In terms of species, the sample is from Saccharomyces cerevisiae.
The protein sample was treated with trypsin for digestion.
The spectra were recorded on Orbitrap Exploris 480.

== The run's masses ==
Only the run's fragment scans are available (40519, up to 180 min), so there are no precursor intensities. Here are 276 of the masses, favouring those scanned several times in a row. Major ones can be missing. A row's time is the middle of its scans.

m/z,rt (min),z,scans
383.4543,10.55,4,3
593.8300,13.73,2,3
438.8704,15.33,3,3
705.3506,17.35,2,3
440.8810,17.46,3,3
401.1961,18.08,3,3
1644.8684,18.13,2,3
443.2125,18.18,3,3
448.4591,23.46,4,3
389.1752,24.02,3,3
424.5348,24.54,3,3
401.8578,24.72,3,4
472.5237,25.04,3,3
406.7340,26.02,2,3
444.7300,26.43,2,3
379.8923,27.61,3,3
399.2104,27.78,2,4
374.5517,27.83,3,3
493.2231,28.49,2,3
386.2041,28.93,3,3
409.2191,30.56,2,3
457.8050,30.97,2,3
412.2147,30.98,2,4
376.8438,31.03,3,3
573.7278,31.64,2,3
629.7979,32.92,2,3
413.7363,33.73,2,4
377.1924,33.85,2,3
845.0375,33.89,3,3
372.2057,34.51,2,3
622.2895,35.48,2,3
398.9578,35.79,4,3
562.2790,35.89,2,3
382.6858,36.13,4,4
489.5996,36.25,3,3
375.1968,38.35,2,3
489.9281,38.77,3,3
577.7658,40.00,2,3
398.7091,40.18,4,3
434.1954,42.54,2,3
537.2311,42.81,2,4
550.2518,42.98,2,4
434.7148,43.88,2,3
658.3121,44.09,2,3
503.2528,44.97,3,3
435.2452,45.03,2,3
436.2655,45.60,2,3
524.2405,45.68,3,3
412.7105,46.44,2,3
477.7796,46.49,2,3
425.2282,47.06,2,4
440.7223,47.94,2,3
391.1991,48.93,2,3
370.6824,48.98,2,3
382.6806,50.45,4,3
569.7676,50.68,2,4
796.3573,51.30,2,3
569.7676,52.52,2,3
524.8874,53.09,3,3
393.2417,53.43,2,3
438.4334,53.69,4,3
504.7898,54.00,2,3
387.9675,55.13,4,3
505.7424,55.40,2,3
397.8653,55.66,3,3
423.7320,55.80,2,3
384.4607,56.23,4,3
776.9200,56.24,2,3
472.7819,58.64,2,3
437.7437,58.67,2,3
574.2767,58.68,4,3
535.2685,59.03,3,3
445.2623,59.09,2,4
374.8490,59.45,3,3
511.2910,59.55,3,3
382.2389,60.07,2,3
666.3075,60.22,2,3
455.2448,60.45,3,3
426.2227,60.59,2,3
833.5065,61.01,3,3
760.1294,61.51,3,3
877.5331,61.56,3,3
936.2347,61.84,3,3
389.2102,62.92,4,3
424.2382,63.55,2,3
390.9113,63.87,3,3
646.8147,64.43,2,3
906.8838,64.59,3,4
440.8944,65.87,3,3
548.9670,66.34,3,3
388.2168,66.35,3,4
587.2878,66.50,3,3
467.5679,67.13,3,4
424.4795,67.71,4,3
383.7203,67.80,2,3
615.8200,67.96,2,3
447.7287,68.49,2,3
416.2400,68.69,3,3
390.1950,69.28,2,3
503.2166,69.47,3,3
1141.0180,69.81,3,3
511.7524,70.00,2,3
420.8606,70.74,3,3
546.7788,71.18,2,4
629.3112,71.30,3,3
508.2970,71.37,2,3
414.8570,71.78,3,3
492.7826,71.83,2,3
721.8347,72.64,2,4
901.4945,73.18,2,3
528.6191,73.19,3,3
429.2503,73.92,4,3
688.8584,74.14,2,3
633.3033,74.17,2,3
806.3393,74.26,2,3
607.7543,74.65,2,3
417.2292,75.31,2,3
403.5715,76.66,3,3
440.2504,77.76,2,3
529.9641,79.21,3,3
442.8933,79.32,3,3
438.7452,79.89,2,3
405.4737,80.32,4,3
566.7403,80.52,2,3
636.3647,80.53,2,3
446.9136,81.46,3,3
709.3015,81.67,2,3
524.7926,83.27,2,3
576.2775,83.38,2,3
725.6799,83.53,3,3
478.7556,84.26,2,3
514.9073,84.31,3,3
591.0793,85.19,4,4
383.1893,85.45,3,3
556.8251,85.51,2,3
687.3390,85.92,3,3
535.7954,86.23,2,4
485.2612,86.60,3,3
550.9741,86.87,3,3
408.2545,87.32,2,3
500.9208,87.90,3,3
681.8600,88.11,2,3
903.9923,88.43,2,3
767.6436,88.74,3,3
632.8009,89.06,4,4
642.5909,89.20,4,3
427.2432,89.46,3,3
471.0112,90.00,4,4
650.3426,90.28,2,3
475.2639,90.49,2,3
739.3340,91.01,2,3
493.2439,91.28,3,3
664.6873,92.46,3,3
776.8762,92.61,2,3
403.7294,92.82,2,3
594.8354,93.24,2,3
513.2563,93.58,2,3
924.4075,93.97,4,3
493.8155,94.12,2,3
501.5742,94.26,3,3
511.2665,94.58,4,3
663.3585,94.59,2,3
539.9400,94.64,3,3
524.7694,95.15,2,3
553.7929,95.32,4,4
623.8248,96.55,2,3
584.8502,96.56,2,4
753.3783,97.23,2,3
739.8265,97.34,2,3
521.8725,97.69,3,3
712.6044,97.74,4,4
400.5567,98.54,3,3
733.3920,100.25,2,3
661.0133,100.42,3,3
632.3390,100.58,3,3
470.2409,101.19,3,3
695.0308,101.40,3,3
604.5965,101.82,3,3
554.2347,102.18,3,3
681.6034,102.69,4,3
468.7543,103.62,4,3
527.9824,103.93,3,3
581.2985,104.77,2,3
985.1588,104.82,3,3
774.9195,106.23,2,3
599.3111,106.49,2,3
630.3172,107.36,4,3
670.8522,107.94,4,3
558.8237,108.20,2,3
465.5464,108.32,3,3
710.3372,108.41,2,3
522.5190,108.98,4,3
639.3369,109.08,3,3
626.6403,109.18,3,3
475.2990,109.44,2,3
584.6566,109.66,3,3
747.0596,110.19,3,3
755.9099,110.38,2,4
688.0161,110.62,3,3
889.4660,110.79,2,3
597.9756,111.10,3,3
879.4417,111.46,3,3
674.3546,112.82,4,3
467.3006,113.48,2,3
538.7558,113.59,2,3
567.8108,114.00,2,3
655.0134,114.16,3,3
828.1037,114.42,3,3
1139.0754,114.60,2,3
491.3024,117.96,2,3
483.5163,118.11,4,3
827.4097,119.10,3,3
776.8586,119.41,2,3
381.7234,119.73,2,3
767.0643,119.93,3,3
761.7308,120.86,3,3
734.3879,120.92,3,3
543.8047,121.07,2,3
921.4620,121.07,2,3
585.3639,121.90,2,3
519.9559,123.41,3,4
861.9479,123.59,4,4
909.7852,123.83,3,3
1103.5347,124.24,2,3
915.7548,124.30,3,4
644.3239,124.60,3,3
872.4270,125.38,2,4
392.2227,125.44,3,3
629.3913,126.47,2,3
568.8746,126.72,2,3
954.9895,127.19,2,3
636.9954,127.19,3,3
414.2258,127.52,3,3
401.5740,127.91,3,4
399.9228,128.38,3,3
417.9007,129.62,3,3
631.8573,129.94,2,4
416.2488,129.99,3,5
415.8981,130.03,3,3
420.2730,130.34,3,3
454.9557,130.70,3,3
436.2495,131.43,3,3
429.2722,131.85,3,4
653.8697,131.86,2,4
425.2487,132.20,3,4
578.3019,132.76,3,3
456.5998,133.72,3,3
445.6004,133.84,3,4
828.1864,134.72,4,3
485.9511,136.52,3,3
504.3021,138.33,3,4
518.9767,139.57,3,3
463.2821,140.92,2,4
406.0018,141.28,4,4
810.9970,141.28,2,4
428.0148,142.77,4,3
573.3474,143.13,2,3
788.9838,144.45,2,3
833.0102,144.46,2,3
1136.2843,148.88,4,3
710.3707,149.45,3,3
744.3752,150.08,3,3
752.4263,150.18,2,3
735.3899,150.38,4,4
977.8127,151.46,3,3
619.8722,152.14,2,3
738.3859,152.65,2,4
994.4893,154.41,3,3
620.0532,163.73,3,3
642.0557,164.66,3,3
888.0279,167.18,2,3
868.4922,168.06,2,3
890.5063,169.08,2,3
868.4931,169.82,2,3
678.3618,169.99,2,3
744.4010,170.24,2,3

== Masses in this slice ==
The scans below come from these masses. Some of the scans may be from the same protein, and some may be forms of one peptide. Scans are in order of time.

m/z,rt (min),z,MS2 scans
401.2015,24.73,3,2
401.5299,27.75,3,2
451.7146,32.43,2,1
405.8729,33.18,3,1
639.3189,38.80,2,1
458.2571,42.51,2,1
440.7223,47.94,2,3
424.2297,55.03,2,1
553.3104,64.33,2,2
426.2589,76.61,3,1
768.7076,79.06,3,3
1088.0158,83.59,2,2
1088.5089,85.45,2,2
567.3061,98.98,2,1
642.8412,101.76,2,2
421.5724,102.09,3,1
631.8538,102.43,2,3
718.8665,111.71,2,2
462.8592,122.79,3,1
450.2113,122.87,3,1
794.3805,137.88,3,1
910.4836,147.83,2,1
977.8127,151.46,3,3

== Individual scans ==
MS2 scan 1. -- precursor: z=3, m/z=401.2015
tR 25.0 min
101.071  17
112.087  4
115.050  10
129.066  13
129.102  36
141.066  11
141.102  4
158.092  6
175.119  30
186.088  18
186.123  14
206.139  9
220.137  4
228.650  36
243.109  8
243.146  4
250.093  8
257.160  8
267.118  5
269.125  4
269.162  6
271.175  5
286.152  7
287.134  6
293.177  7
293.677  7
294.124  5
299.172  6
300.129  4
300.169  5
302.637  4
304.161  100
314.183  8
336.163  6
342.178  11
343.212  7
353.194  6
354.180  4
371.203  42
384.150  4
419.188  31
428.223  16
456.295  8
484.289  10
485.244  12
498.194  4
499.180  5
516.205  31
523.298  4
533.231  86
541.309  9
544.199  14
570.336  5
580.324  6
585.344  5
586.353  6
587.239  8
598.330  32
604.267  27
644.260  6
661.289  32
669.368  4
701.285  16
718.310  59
ID: GKGGALGGANDER, probability 98%
Source protein: Mitochondrial inner membrane m-AAA protease component YTA10 (AFG3, P39925)
Assignments: internal GA-CO = 101.071, immonium R-NH3 = 112.087, internal GG = 115.050, internal GA = 129.066, y1-NH3 = 158.092, y1 = 175.119, internal AN = 186.088, b2 = 186.123, internal GAN = 243.109, b3 = 243.146, y4^2 = 267.118, y2-H2O = 286.152, y2-NH3 = 287.134, y5-NH3^2 = 294.124, internal GGAL = 299.172, internal GGAN = 300.129, b4 = 300.169, y5^2 = 302.637, y2 = 304.161, internal KGGA = 314.183, b5-H2O = 353.194, b5-NH3 = 354.180, b5 = 371.203, y3 = 419.188, a6 = 456.295, b6 = 484.289, y4-NH3 = 516.205, b7-H2O = 523.298, y4 = 533.231, b7 = 541.309, a8 = 570.336, b8-H2O = 580.324, y5-NH3 = 587.239, b8 = 598.330, y5 = 604.267, y6-NH3 = 644.260, y6 = 661.289, b9 = 669.368, y7-NH3 = 701.285, y7 = 718.310

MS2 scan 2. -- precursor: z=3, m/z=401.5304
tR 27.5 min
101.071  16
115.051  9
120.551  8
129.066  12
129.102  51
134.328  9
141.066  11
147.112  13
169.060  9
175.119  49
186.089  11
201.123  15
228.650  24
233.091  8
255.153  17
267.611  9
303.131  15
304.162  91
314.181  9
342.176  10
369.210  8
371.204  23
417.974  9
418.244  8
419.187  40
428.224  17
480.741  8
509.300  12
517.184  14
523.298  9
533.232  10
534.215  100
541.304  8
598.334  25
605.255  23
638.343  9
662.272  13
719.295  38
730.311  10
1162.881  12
Relative to scan 1, this peptide measures about 0.99 Da heavier. Recurring here: that scan's b5, b7, b8, y1, y2 and y3. Shifted by that mass, divided by the ion's charge: that scan's y4 to 534.215, y4^2 to 267.611, y5 to 605.255, y5^2 to 303.131, y6 to 662.272.
ID: GKGGALGGAN(deam)DER, probability 98%
Source protein: Mitochondrial inner membrane m-AAA protease component YTA10 (AFG3, P39925)
Assignments: internal GA-CO = 101.071, internal GG = 115.051, internal GA = 129.066, y1 = 175.119, internal GGA = 186.089, y4^2 = 267.611, y5^2 = 303.131, y2 = 304.162, internal KGGA = 314.181, b5 = 371.204, y3 = 419.187, y4-NH3 = 517.184, b7-H2O = 523.298, y4 = 534.215, b7 = 541.304, b8 = 598.334, y5 = 605.255, y6 = 662.272, y7 = 719.295

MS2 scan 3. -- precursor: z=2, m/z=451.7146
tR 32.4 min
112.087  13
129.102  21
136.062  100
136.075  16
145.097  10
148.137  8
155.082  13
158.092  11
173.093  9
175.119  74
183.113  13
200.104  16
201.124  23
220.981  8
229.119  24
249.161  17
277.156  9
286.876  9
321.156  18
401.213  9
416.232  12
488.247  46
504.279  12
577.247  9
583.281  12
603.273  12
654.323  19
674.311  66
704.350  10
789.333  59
ID: LDADSPER, probability 99%
Source protein: Increased recombination centers protein 19 (IRC19, Q07843)
Assignments: immonium R-NH3 = 112.087, y1-NH3 = 158.092, y1 = 175.119, a2 = 201.124, b2 = 229.119, y3 = 401.213, y4 = 488.247, y5 = 603.273, y6 = 674.311, y7 = 789.333

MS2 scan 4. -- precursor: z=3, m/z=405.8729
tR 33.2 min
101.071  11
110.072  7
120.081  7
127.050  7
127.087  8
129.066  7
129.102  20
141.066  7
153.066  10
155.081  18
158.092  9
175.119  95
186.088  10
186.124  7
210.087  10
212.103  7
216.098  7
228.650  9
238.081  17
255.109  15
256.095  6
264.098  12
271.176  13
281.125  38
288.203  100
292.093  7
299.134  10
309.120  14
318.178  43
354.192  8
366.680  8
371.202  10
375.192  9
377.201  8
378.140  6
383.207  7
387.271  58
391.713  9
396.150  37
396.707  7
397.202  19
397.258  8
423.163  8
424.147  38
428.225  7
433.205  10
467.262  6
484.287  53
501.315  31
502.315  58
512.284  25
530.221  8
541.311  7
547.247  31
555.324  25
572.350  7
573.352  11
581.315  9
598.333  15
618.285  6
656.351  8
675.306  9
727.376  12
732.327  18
Compared with scan 1, this peptide measures about 14.01 Da heavier. Shared peaks include scan 1's b2, b5, b6, b7, b8 and y1. Moved by the same mass: scan 1's y2 to 318.178, y3 to 433.205, y4 to 547.247, y5 to 618.285, y6 to 675.306.
ID: GKGGALGGANDE(me)R, probability 90%
Source protein: Mitochondrial inner membrane m-AAA protease component YTA10 (AFG3, P39925)
Assignments: y1-NH3 = 158.092, y1 = 175.119, internal GGA = 186.088, b2 = 186.124, y2 = 318.178, b5 = 371.202, b10-H2O^2 = 383.207, y3 = 433.205, b6-NH3 = 467.262, b6 = 484.287, y4-NH3 = 530.221, b7 = 541.311, y4 = 547.247, b8 = 598.333, y5 = 618.285, y6 = 675.306, y7 = 732.327

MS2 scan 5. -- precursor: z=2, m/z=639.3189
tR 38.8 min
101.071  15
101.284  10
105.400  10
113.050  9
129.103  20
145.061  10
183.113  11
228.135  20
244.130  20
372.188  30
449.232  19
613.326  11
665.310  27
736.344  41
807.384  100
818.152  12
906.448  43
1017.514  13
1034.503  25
ID: unidentified

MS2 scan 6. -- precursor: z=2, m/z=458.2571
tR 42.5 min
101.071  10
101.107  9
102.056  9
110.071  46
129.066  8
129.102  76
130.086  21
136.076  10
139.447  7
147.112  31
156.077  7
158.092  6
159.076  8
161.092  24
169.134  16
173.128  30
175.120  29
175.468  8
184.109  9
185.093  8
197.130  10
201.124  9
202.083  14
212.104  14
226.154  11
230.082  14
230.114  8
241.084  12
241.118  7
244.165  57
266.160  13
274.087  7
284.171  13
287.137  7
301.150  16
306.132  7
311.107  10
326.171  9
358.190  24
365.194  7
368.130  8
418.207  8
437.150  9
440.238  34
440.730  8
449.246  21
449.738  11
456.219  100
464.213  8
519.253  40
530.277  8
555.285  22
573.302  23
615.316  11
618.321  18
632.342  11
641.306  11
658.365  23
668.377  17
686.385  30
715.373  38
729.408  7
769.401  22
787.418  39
ID: KEFNLHK, probability 98%
Source protein: Isocitrate dehydrogenase [NADP], mitochondrial (IDP1, P21954)
Assignments: a1 = 101.107, immonium E = 102.056, immonium H = 110.071, y1-H2O = 129.102, y1-NH3 = 130.086, y1 = 147.112, b2-NH3 = 241.118, y2-H2O = 266.160, y2 = 284.171, internal NLH = 365.194, precursor-H2O^2 = 449.246, precursor-NH3^2 = 449.738, b4 = 519.253, b5-NH3 = 615.316, b5 = 632.342, y5 = 658.365, b6 = 769.401, y6 = 787.418

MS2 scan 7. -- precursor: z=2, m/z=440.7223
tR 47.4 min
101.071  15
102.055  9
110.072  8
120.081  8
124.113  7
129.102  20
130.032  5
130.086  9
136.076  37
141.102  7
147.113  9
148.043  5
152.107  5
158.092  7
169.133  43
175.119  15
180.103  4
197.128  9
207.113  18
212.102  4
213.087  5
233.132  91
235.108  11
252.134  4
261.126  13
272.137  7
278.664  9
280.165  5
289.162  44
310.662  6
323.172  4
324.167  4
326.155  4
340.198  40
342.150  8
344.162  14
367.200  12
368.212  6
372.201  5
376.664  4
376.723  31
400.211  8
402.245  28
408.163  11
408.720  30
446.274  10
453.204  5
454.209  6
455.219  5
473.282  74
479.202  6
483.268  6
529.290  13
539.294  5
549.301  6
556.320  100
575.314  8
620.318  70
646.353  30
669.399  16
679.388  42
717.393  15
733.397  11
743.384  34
ID: M(ox)IM(ox)ALGGR, probability 99%
Source protein: Mitochondrial inner membrane m-AAA protease component YTA10 (AFG3, P39925)
Assignments: y1-NH3 = 158.092, y1 = 175.119, b2-CH4SO = 197.128, a2 = 233.132, b2 = 261.126, y3-NH3 = 272.137, y6-CH4SO^2 = 278.664, y3 = 289.162, y6^2 = 310.662, b3-CH4SO = 344.162, y7^2 = 367.200, y4 = 402.245, b3 = 408.163, precursor-CH4SO^2 = 408.720, y5 = 473.282, b4 = 479.202, y6-CH4SO = 556.320, y6 = 620.318, y7-CH4SO = 669.399, y7 = 733.397

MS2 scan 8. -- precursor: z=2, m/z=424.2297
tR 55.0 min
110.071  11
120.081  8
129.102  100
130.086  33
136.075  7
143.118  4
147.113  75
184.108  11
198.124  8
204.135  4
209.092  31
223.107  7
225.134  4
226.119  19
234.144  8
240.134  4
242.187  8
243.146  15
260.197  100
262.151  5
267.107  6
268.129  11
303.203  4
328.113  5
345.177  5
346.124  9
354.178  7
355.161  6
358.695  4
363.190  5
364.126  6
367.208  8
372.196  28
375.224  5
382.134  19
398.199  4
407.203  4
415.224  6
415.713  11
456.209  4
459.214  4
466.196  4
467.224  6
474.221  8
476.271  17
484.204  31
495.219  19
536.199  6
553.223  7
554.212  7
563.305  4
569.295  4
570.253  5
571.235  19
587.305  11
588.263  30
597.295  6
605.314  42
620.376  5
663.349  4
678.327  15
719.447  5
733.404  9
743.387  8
ID: NKETDIK, probability 99%
Source protein: Mitochondrial inner membrane m-AAA protease component YTA10 (AFG3, P39925)
Assignments: y1-H2O = 129.102, y1-NH3 = 130.086, y1 = 147.113, b2-H2O = 225.134, b2-NH3 = 226.119, y2-H2O = 242.187, b2 = 243.146, y2 = 260.197, internal ETD-H2O = 328.113, internal ETD = 346.124, b3-H2O = 354.178, b3-NH3 = 355.161, y6-NH3^2 = 358.695, y6^2 = 367.208, y3 = 375.224, precursor-H2O^2 = 415.224, precursor-NH3^2 = 415.713, b4-NH3 = 456.209, internal KETD = 474.221, y4 = 476.271, b5-H2O = 570.253, b5-NH3 = 571.235, y5-H2O = 587.305, b5 = 588.263, y5 = 605.314, y6 = 733.404

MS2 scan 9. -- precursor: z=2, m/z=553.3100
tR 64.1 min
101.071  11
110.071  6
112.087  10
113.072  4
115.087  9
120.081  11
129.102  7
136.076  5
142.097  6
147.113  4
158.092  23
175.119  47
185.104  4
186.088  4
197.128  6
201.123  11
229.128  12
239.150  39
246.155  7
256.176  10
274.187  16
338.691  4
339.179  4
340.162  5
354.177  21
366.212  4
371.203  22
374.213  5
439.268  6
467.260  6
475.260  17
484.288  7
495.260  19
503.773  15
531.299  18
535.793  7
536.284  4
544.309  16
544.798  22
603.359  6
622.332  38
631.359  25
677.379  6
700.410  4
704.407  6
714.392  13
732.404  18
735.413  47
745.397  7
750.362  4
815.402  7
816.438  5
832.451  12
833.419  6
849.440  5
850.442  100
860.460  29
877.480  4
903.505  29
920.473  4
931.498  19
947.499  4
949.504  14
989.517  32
ID: VRDLFTQAR, probability 99%
Source protein: Mitochondrial inner membrane m-AAA protease component YTA10 (AFG3, P39925)
Assignments: immonium Q = 101.071, immonium R-NH3 = 112.087, immonium F = 120.081, y1-NH3 = 158.092, y1 = 175.119, y2-NH3 = 229.128, b2-NH3 = 239.150, y2 = 246.155, b2 = 256.176, b3-NH3 = 354.177, b3 = 371.203, y3 = 374.213, b4-NH3 = 467.260, y4 = 475.260, b4 = 484.288, y8-NH3^2 = 495.260, y8^2 = 503.773, precursor-H2O^2 = 544.309, precursor-NH3^2 = 544.798, a5 = 603.359, y5 = 622.332, b5 = 631.359, a6 = 704.407, b6-H2O = 714.392, b6 = 732.404, y6 = 735.413, y7-NH3 = 833.419, y7 = 850.442, b7 = 860.460, a8 = 903.505, b8 = 931.498, y8-NH3 = 989.517

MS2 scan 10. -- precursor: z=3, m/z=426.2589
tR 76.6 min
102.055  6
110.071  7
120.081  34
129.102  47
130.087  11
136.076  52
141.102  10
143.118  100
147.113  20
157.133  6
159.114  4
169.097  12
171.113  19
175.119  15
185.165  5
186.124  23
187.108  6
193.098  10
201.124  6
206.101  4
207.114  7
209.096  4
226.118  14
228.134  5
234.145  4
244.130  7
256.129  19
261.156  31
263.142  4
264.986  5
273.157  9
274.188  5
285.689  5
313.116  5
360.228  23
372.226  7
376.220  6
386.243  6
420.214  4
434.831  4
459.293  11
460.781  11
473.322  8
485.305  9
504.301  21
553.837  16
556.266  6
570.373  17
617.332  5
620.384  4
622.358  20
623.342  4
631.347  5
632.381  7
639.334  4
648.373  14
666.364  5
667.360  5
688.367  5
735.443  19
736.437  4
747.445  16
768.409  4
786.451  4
ID: GLVSK(cam)IYVVNK, probability 75%
Source protein: Mitochondrial inner membrane m-AAA protease component YTA10 (AFG3, P39925), if the peptide is right
Assignments: y1-H2O = 129.102, y1-NH3 = 130.087, immonium Y = 136.076, a2 = 143.118, y1 = 147.113, internal VS-CO = 159.114, internal VS-H2O = 169.097, b2 = 171.113, internal VS = 187.108, y2-NH3 = 244.130, y2 = 261.156, internal YV = 263.142, internal SK(cam) = 273.157, y3 = 360.228, internal VSK(cam) = 372.226, internal SK(cam)I = 386.243, y4 = 459.293, y7^2 = 460.781, y8^2 = 504.301, y9^2 = 553.837, y5 = 622.358, y6 = 735.443

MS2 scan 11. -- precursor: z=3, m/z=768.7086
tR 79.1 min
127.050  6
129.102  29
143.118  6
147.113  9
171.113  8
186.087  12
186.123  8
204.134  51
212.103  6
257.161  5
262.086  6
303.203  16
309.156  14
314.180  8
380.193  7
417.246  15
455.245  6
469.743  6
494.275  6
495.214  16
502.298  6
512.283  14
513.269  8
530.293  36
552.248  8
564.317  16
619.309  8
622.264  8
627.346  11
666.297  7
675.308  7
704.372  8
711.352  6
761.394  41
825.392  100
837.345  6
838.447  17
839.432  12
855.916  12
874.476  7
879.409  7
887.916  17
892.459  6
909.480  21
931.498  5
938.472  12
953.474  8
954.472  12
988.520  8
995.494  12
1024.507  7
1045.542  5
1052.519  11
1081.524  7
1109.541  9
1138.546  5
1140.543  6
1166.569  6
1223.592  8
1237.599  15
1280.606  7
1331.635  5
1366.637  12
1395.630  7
ID: KINSSPPNAN(deam)GGGGGGLGGM(ox)FNVGK, probability 99%
Source protein: Mitochondrial inner membrane m-AAA protease component YTA10 (AFG3, P39925)
Assignments: y1-H2O = 129.102, internal GL-CO = 143.118, y1 = 147.113, internal GL = 171.113, internal NA = 186.087, y2-H2O = 186.123, y2 = 204.134, internal PN = 212.103, internal GGM(ox) = 262.086, y3 = 303.203, internal PPN = 309.156, b6^2 = 314.180, internal PPNA = 380.193, y4 = 417.246, b9^2 = 455.245, y9^2 = 469.743, a5 = 502.298, b5-H2O = 512.283, b5-NH3 = 513.269, b5 = 530.293, y5 = 564.317, b6 = 627.346, b16-NH3^2 = 675.308, y7-CH4SO = 704.372, y6 = 711.352, y8-CH4SO = 761.394, y8 = 825.392, b8 = 838.447, y20-CH4SO^2 = 855.916, y9-CH4SO = 874.476, y20-NH3^2 = 879.409, y20^2 = 887.916, b9-NH3 = 892.459, b9 = 909.480, y10-CH4SO = 931.498, y9 = 938.472, y11-CH4SO = 988.520, y10 = 995.494, b10 = 1024.507, y12-CH4SO = 1045.542, y11 = 1052.519, b11 = 1081.524, y12 = 1109.541, b12 = 1138.546, y13 = 1166.569, y14 = 1223.592, y15 = 1280.606, y16-CH4SO = 1331.635, b16 = 1366.637, y16 = 1395.630

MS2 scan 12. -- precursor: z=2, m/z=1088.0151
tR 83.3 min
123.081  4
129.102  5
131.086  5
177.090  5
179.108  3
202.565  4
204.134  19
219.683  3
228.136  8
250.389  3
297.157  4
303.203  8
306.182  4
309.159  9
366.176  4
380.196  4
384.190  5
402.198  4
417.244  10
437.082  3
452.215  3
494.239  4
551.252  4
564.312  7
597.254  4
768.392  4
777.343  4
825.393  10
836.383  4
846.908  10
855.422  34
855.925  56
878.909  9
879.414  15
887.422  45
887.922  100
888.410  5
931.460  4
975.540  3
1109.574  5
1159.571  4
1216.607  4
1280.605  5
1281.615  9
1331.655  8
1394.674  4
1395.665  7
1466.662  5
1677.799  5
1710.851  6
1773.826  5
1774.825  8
Relative to scan 11, the neutral mass is about 129.09 Da lighter. Shared peaks include scan 11's y2, y3, y4, y5, y8 and y15.
ID: INSSPPNANGGGGGGLGGM(ox)FNVGK, probability 90%
Source protein: Mitochondrial inner membrane m-AAA protease component YTA10 (AFG3, P39925)
Assignments: y1-H2O = 129.102, y2 = 204.134, b2 = 228.136, b3-H2O = 297.157, y3 = 303.203, internal PPN = 309.159, internal PPNA = 380.196, b4-H2O = 384.190, b4 = 402.198, y4 = 417.244, internal PPNAN = 494.239, y5 = 564.312, y8 = 825.393, y20-CH4SO^2 = 855.422, y20-CH4SO^2 iso1 = 855.925, y20-NH3^2 = 878.909, y20-NH3^2 iso1 = 879.414, y20^2 = 887.422, y15-CH4SO = 1216.607, y15 = 1280.605, y20 = 1773.826, y20 iso1 = 1774.825

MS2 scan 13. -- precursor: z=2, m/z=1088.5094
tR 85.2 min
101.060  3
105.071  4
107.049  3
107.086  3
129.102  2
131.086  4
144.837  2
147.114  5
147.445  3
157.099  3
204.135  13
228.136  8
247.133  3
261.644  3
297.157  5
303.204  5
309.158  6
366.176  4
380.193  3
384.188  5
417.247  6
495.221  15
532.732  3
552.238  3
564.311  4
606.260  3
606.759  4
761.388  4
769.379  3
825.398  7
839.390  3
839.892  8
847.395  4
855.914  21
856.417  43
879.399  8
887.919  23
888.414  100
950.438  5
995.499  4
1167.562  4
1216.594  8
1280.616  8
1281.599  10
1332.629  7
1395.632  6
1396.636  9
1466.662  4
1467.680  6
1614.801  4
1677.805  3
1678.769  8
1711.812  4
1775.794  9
Against scan 12, this peptide measures about 0.99 Da heavier. The peaks in common include scan 12's b2, y2, y3, y4, y5, y8 and y15. Moved by the same mass, divided by the ion's charge: scan 12's y20^2 to 887.919.
ID: INSSPPNAN(deam)GGGGGGLGGM(ox)FNVGK, probability 60%
Source protein: Mitochondrial inner membrane m-AAA protease component YTA10 (AFG3, P39925), if the peptide is right
Assignments: y1-H2O = 129.102, y1 = 147.114, y2 = 204.135, b2 = 228.136, b3-H2O = 297.157, y3 = 303.204, internal PPN = 309.158, internal PPNA = 380.193, b4-H2O = 384.188, y4 = 417.247, internal PPNAN(deam) = 495.221, y5 = 564.311, y8 = 825.398, y19^2 = 839.390, y20-CH4SO^2 = 855.914, b9-NH3 = 879.399, y20^2 = 887.919, y10 = 995.499, y15 = 1280.616, y16 = 1395.632, y16 iso1 = 1396.636, y17 = 1466.662

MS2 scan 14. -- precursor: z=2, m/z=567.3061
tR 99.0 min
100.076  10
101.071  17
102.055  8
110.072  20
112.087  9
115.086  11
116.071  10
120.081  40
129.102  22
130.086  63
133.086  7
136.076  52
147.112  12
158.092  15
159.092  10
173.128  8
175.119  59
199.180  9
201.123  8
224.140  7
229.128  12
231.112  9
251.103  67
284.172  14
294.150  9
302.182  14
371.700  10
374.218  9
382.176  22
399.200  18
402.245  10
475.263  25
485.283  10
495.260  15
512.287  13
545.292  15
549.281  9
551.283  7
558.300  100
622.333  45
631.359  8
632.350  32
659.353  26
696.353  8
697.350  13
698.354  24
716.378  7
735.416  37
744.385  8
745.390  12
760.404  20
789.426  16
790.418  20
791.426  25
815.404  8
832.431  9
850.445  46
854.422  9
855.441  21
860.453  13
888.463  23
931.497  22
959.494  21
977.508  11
Compared with scan 9, this peptide measures about 27.99 Da heavier. Shared peaks include that scan's y1, y3, y4, y5, y6 and y7. Moved by the same mass: scan 9's b2 to 284.172, b3 to 399.200, b4 to 512.287, b5 to 659.353, b6 to 760.404.
ID: (fo)-VRDLFTQAR, probability 85%
Source protein: Mitochondrial inner membrane m-AAA protease component YTA10 (AFG3, P39925)
Assignments: a1 = 100.076, immonium Q = 101.071, immonium R-NH3 = 112.087, immonium F = 120.081, y1-NH3 = 158.092, y1 = 175.119, y2-NH3 = 229.128, b2 = 284.172, b6-H2O^2 = 371.700, y3 = 374.218, b3-NH3 = 382.176, b3 = 399.200, y4 = 475.263, b4-NH3 = 495.260, b4 = 512.287, precursor-H2O^2 = 558.300, y5 = 622.333, a5 = 631.359, b5 = 659.353, y6 = 735.416, b6 = 760.404, y7-H2O = 832.431, y7 = 850.445, b7 = 888.463, a8 = 931.497, b8 = 959.494

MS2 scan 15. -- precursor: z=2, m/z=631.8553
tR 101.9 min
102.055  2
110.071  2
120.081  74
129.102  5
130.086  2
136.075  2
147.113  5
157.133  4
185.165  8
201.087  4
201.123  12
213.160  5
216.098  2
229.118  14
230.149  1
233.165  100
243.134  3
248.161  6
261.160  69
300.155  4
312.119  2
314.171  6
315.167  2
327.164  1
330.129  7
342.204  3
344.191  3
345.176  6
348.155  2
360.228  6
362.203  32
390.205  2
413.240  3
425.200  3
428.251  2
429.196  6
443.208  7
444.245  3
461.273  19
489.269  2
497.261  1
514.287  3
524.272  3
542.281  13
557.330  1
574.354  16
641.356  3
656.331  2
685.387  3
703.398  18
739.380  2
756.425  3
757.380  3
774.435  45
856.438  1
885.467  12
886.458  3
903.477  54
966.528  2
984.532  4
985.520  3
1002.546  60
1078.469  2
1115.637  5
ID: FLVEAELVNTK, probability 99%
Source protein: Mitochondrial inner membrane m-AAA protease component YTA10 (AFG3, P39925)
Assignments: immonium E = 102.055, immonium F = 120.081, y1-H2O = 129.102, y1-NH3 = 130.086, y1 = 147.113, internal LV-CO = 185.165, internal EA = 201.087, internal VE-CO = 201.123, internal LV = 213.160, internal NT = 216.098, internal VE = 229.118, y2-H2O = 230.149, a2 = 233.165, internal EL = 243.134, y2 = 248.161, b2 = 261.160, internal VEA = 300.155, internal EAE-H2O = 312.119, internal AEL = 314.171, internal VNT = 315.167, internal EAE = 330.129, internal LVE = 342.204, y3-H2O = 344.191, y3-NH3 = 345.176, b3 = 360.228, y3 = 362.203, internal LVEA = 413.240, internal LVNT = 428.251, internal VEAE = 429.196, y4-NH3 = 444.245, y4 = 461.273, b4 = 489.269, y5-NH3 = 557.330, y5 = 574.354, y6-H2O = 685.387, y6 = 703.398, y7-H2O = 756.425, y7 = 774.435, y8-H2O = 885.467, y8-NH3 = 886.458, y8 = 903.477, y9-H2O = 984.532, y9-NH3 = 985.520, y9 = 1002.546, y10 = 1115.637

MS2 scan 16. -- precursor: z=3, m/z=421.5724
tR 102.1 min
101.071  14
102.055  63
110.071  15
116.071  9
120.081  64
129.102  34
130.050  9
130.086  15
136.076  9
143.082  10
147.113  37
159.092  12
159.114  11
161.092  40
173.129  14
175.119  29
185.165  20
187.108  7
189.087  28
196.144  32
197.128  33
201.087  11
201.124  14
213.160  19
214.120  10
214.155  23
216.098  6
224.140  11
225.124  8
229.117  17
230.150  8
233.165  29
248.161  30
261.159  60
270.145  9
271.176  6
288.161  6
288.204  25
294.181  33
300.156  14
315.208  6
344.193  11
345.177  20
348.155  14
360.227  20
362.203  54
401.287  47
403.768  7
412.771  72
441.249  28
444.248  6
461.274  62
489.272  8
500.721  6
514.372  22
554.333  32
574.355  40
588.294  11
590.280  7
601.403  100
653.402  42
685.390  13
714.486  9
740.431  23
Same neutral mass as scan 15, in a different charge state and at about the same time. Recurring here: scan 15's b2, b3, b4, y1, y2, y3, y4 and y5.
ID: FLVEAELVNTK, probability 99%
Source protein: Mitochondrial inner membrane m-AAA protease component YTA10 (AFG3, P39925)
Assignments: immonium E = 102.055, y2-NH3^2 = 116.071, immonium F = 120.081, y1-H2O = 129.102, y1-NH3 = 130.086, y1 = 147.113, y2-H2O = 230.150, a2 = 233.165, y2 = 248.161, b2 = 261.159, internal VEA = 300.156, y3-H2O = 344.193, y3-NH3 = 345.177, b3 = 360.227, y3 = 362.203, y4-NH3 = 444.248, y4 = 461.274, b4 = 489.272, y5 = 574.355, y6-H2O = 685.390

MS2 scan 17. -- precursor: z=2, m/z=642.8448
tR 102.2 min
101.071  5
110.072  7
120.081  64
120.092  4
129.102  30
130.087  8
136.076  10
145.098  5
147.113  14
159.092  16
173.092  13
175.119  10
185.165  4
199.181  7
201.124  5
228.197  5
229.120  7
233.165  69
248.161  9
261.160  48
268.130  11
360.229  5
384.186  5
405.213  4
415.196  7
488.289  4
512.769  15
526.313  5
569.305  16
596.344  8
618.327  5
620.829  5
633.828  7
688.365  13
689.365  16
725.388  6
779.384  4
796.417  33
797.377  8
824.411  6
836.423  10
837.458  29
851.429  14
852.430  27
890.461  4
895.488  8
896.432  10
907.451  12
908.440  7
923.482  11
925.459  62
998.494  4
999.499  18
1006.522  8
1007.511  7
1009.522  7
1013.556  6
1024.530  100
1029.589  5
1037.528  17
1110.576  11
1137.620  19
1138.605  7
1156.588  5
Compared with scan 15, the neutral mass is about 21.98 Da heavier. Recurring here: scan 15's b2, b3, y1 and y2. Moved by the same mass: scan 15's y6 to 725.388, y7 to 796.417, y8 to 925.459, y9 to 1024.530, y10 to 1137.620.
ID: FLVEAELVNTK plus a sodium ion in place of a proton (+21.982 Da), site not determined, probability 90%
Source protein: Mitochondrial inner membrane m-AAA protease component YTA10 (AFG3, P39925)
Assignments: immonium F = 120.081, y1-H2O = 129.102, y1-NH3 = 130.087, y1 = 147.113, internal VE-CO = 201.124, internal VE = 229.120, a2 = 233.165, y2 = 248.161, b2 = 261.160, b3 = 360.229, y9^2 = 512.769, y10^2 = 569.305, y6 = 725.388, y7-NH3 = 779.384, y7 = 796.417, b7 = 824.411, a8 = 895.488, y8-H2O = 907.451, y8-NH3 = 908.440, b8 = 923.482, y8 = 925.459, y9-H2O = 1006.522, y9-NH3 = 1007.511, y9 = 1024.530, b9 = 1037.528, y10 = 1137.620

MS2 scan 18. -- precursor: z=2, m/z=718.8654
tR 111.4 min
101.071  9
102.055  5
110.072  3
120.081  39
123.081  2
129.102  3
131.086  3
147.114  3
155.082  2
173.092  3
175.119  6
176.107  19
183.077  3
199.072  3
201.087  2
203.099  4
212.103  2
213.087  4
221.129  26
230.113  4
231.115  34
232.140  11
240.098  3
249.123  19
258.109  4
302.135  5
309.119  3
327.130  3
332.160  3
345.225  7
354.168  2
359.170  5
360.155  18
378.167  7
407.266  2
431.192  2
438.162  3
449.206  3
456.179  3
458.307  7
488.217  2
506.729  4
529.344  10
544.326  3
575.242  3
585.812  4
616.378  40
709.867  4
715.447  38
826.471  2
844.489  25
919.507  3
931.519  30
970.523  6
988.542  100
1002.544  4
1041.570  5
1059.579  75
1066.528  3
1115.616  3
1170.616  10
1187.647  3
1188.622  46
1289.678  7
ID: QEIM(ox)EFVHFLK, probability 90%
Source protein: Mitochondrial inner membrane m-AAA protease component YTA10 (AFG3, P39925)
Assignments: a1 = 101.071, immonium E = 102.055, immonium H = 110.072, immonium F = 120.081, y1-H2O = 129.102, y1 = 147.114, a2 = 230.113, b2-H2O = 240.098, b2 = 258.109, b3-NH3 = 354.168, y3 = 407.266, b8-H2O^2 = 506.729, y4 = 544.326, precursor-H2O^2 = 709.867, y7 = 919.507, y8-CH4SO = 1002.544

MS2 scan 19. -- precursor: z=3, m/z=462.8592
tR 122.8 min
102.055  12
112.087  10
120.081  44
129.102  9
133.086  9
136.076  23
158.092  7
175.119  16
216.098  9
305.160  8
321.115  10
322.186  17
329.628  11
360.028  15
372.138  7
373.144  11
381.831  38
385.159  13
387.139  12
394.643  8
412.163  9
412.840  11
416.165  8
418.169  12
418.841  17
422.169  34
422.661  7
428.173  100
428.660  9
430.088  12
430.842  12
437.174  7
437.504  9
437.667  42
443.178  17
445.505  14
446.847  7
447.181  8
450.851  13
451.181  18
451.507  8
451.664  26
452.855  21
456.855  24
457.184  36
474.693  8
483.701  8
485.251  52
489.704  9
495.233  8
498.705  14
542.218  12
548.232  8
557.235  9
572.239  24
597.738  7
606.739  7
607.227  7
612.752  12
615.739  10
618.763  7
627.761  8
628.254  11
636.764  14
ID: NEFGSLSEYFR and a calcium ion in place of two protons (+37.947 Da), position not fixed by the fragments, probability 90%
Source protein: Mitochondrial inner membrane m-AAA protease component YTA10 (AFG3, P39925)
Assignments: immonium E = 102.055, immonium R-NH3 = 112.087, immonium F = 120.081, immonium Y = 136.076, y1-NH3 = 158.092, y1 = 175.119, a2 = 216.098, y2-NH3 = 305.160, y2 = 322.186, b3-H2O = 373.144, y9^3 = 381.831, y6-NH3^2 = 418.169, precursor-H2O^3 = 456.855, precursor-NH3^3 = 457.184, y3 = 485.251, y8-H2O^2 = 489.704, y8^2 = 498.705, y9^2 = 572.239, y10-H2O^2 = 627.761, y10-NH3^2 = 628.254, y10^2 = 636.764

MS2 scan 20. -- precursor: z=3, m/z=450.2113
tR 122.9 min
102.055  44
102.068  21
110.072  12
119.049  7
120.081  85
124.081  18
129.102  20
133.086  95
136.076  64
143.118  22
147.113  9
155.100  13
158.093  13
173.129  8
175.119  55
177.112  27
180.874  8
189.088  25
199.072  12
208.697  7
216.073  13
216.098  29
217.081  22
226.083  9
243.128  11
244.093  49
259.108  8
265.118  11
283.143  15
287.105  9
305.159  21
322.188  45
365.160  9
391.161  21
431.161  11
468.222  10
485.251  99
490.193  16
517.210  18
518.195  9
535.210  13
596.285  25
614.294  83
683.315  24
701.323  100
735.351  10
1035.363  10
Against scan 19, this peptide measures about 37.94 Da lighter. Shared peaks include scan 19's y1, y2 and y3.
ID: NEFGSLSEYFR, probability 99%
Source protein: Mitochondrial inner membrane m-AAA protease component YTA10 (AFG3, P39925)
Assignments: immonium E = 102.055, immonium F = 120.081, immonium Y = 136.076, y1-NH3 = 158.093, y1 = 175.119, internal SE-CO = 189.088, internal SE-H2O = 199.072, a2 = 216.098, internal SE = 217.081, b2-H2O = 226.083, y3^2 = 243.128, b2 = 244.093, y2-NH3 = 305.159, y2 = 322.188, b3 = 391.161, y3-NH3 = 468.222, y3 = 485.251, b5 = 535.210, y4-H2O = 596.285, y4 = 614.294, y5-H2O = 683.315, y5 = 701.323

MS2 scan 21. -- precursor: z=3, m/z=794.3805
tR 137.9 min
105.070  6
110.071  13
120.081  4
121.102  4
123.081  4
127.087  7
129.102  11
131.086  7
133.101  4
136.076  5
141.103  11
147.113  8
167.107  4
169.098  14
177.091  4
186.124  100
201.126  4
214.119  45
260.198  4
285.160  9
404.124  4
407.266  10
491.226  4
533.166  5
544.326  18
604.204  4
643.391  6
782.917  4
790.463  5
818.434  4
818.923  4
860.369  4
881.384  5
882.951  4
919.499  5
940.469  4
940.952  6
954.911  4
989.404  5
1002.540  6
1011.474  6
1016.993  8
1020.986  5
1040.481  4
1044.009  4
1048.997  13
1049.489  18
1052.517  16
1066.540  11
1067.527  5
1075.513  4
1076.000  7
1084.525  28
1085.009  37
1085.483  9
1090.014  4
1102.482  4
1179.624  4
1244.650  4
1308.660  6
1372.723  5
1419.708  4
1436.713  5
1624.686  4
Relative to scan 18, the neutral mass is about 944.40 Da heavier. Shared peaks include that scan's y1, y3, y4 and y7.
ID: NVAGC(cam)DEAKQEIM(ox)EFVHFLK, probability 99%
Source protein: Mitochondrial inner membrane m-AAA protease component YTA10 (AFG3, P39925)
Assignments: immonium H = 110.071, immonium F = 120.081, y1-H2O = 129.102, y1 = 147.113, a2 = 186.124, b2 = 214.119, y2 = 260.198, b3 = 285.160, internal AGC(cam)D = 404.124, y3 = 407.266, y4 = 544.326, y5 = 643.391, y12^2 = 782.917, y6 = 790.463, y13^2 = 818.434, y14^2 = 882.951, y7 = 919.499, y15^2 = 940.469, y8-CH4SO = 1002.540, y16-H2O^2 = 1011.474, y17-CH4SO^2 = 1016.993, y17-NH3^2 = 1040.481, y17^2 = 1048.997, y18-CH4SO^2 = 1052.517, y8 = 1066.540, y18-H2O^2 = 1075.513, y18-NH3^2 = 1076.000, y18^2 = 1084.525, y9 = 1179.624, y10 = 1308.660, y11-CH4SO = 1372.723, y11-NH3 = 1419.708, y11 = 1436.713

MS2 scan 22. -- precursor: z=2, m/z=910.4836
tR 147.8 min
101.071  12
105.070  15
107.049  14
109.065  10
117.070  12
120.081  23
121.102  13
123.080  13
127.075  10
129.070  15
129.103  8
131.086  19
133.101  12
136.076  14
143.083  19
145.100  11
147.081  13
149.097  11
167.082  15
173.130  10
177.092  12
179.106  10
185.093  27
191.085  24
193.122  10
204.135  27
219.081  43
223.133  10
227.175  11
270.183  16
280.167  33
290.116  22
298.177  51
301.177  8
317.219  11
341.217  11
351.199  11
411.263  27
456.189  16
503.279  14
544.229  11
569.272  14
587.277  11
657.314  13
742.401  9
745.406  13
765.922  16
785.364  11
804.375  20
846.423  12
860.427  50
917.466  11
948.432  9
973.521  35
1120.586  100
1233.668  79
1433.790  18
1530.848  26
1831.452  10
ID: SMAPSIIFIDEIDAIGK, probability 99%
Source protein: Mitochondrial inner membrane m-AAA protease component YTA10 (AFG3, P39925)
Assignments: immonium F = 120.081, y1-H2O = 129.103, internal PS-H2O = 167.082, internal PS = 185.093, a2 = 191.085, y2 = 204.135, b2 = 219.081, internal II = 227.175, internal PSI-H2O = 280.167, b3 = 290.116, internal PSI = 298.177, y3 = 317.219, internal PSII = 411.263, b5-H2O = 456.189, y5 = 503.279, b6-H2O = 569.272, b6 = 587.277, y7 = 745.406, y14^2 = 765.922, y8 = 860.427, y9 = 973.521, y10 = 1120.586, y11 = 1233.668, y13 = 1433.790, y14 = 1530.848

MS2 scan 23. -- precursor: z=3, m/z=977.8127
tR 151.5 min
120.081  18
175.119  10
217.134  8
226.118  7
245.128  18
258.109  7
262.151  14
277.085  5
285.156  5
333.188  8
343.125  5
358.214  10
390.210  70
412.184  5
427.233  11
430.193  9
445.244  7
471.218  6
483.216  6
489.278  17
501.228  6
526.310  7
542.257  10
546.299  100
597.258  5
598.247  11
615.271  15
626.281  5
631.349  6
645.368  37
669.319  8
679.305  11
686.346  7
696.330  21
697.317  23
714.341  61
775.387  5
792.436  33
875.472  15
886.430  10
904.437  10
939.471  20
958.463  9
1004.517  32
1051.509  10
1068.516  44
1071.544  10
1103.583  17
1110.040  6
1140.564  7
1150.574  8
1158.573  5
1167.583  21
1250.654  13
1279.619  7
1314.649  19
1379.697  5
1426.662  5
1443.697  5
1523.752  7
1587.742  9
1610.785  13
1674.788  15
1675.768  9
ID: ATAGEANVPFLSVSGSEFVEM(ox)FVGVGASR, probability 99%
Source protein: Mitochondrial inner membrane m-AAA protease component YTA10 (AFG3, P39925)
Assignments: immonium F = 120.081, y1 = 175.119, b3-H2O = 226.118, y2-NH3 = 245.128, internal AGE = 258.109, y2 = 262.151, internal EM(ox) = 277.085, internal ANV = 285.156, y3 = 333.188, internal PFL = 358.214, y4 = 390.210, b5-H2O = 412.184, b5 = 430.193, internal PFLS = 445.244, b6-H2O = 483.216, y5 = 489.278, b6 = 501.228, y6 = 546.299, b7-H2O = 597.258, b7-NH3 = 598.247, b7 = 615.271, internal PFLSVS = 631.349, y7 = 645.368, a8 = 686.346, b8-H2O = 696.330, b8-NH3 = 697.317, b8 = 714.341, y8 = 792.436, y9-CH4SO = 875.472, y9 = 939.471, b10 = 958.463, y10-CH4SO = 1004.517, y10 = 1068.516, b11 = 1071.544, y11-CH4SO = 1103.583, b12-H2O = 1140.564, b12 = 1158.573, y11 = 1167.583, y12-CH4SO = 1250.654, y12 = 1314.649, y13-CH4SO = 1379.697, y13-NH3 = 1426.662, y13 = 1443.697, y15-CH4SO = 1523.752, y15 = 1587.742, y16-CH4SO = 1610.785, y16 = 1674.788

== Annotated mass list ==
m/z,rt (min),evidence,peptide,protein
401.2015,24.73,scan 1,GKGGALGGANDER,AFG3
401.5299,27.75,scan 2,GKGGALGGAN(deam)DER,AFG3
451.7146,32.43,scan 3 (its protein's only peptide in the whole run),LDADSPER,IRC19 (rests on one peptide)
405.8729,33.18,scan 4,GKGGALGGANDE(me)R,AFG3
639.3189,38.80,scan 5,not assigned,-
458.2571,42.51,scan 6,KEFNLHK,IDP1
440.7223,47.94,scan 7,M(ox)IM(ox)ALGGR,AFG3
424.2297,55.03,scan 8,NKETDIK,AFG3
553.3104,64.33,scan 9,VRDLFTQAR,AFG3
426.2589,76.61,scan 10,GLVSK(cam)IYVVNK (uncertain),"AFG3, if the peptide is right"
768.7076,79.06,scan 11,KINSSPPNAN(deam)GGGGGGLGGM(ox)FNVGK,AFG3
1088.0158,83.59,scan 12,INSSPPNANGGGGGGLGGM(ox)FNVGK,AFG3
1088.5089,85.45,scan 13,INSSPPNAN(deam)GGGGGGLGGM(ox)FNVGK (uncertain),"AFG3, if the peptide is right"
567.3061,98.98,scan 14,(fo)-VRDLFTQAR,AFG3
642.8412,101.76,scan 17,"FLVEAELVNTK plus a sodium ion in place of a proton (+21.982 Da), site not determined",AFG3
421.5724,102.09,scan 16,FLVEAELVNTK,AFG3
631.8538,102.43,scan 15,FLVEAELVNTK,AFG3
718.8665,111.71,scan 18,QEIM(ox)EFVHFLK,AFG3
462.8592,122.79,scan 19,NEFGSLSEYFR + a calcium ion in place of two protons (+37.947 Da) (site open),AFG3
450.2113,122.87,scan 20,NEFGSLSEYFR,AFG3
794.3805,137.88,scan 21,NVAGC(cam)DEAKQEIM(ox)EFVHFLK,AFG3
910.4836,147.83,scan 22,SMAPSIIFIDEIDAIGK,AFG3
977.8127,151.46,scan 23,ATAGEANVPFLSVSGSEFVEM(ox)FVGVGASR,AFG3

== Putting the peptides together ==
- Scans 1, 2, 4, 7, 8, 9, 11, 12, 14, 15, 16, 17, 18, 19, 20, 21, 22 and 23: 12 peptides of Mitochondrial inner membrane m-AAA protease component YTA10 (AFG3, P39925). These scans cover residues 102-112, 172-182, 247-271, 278-284, 289-308, 340-394, 397-409 and 610-617 of its 761 residues. Scans 10 and 13 may belong here too.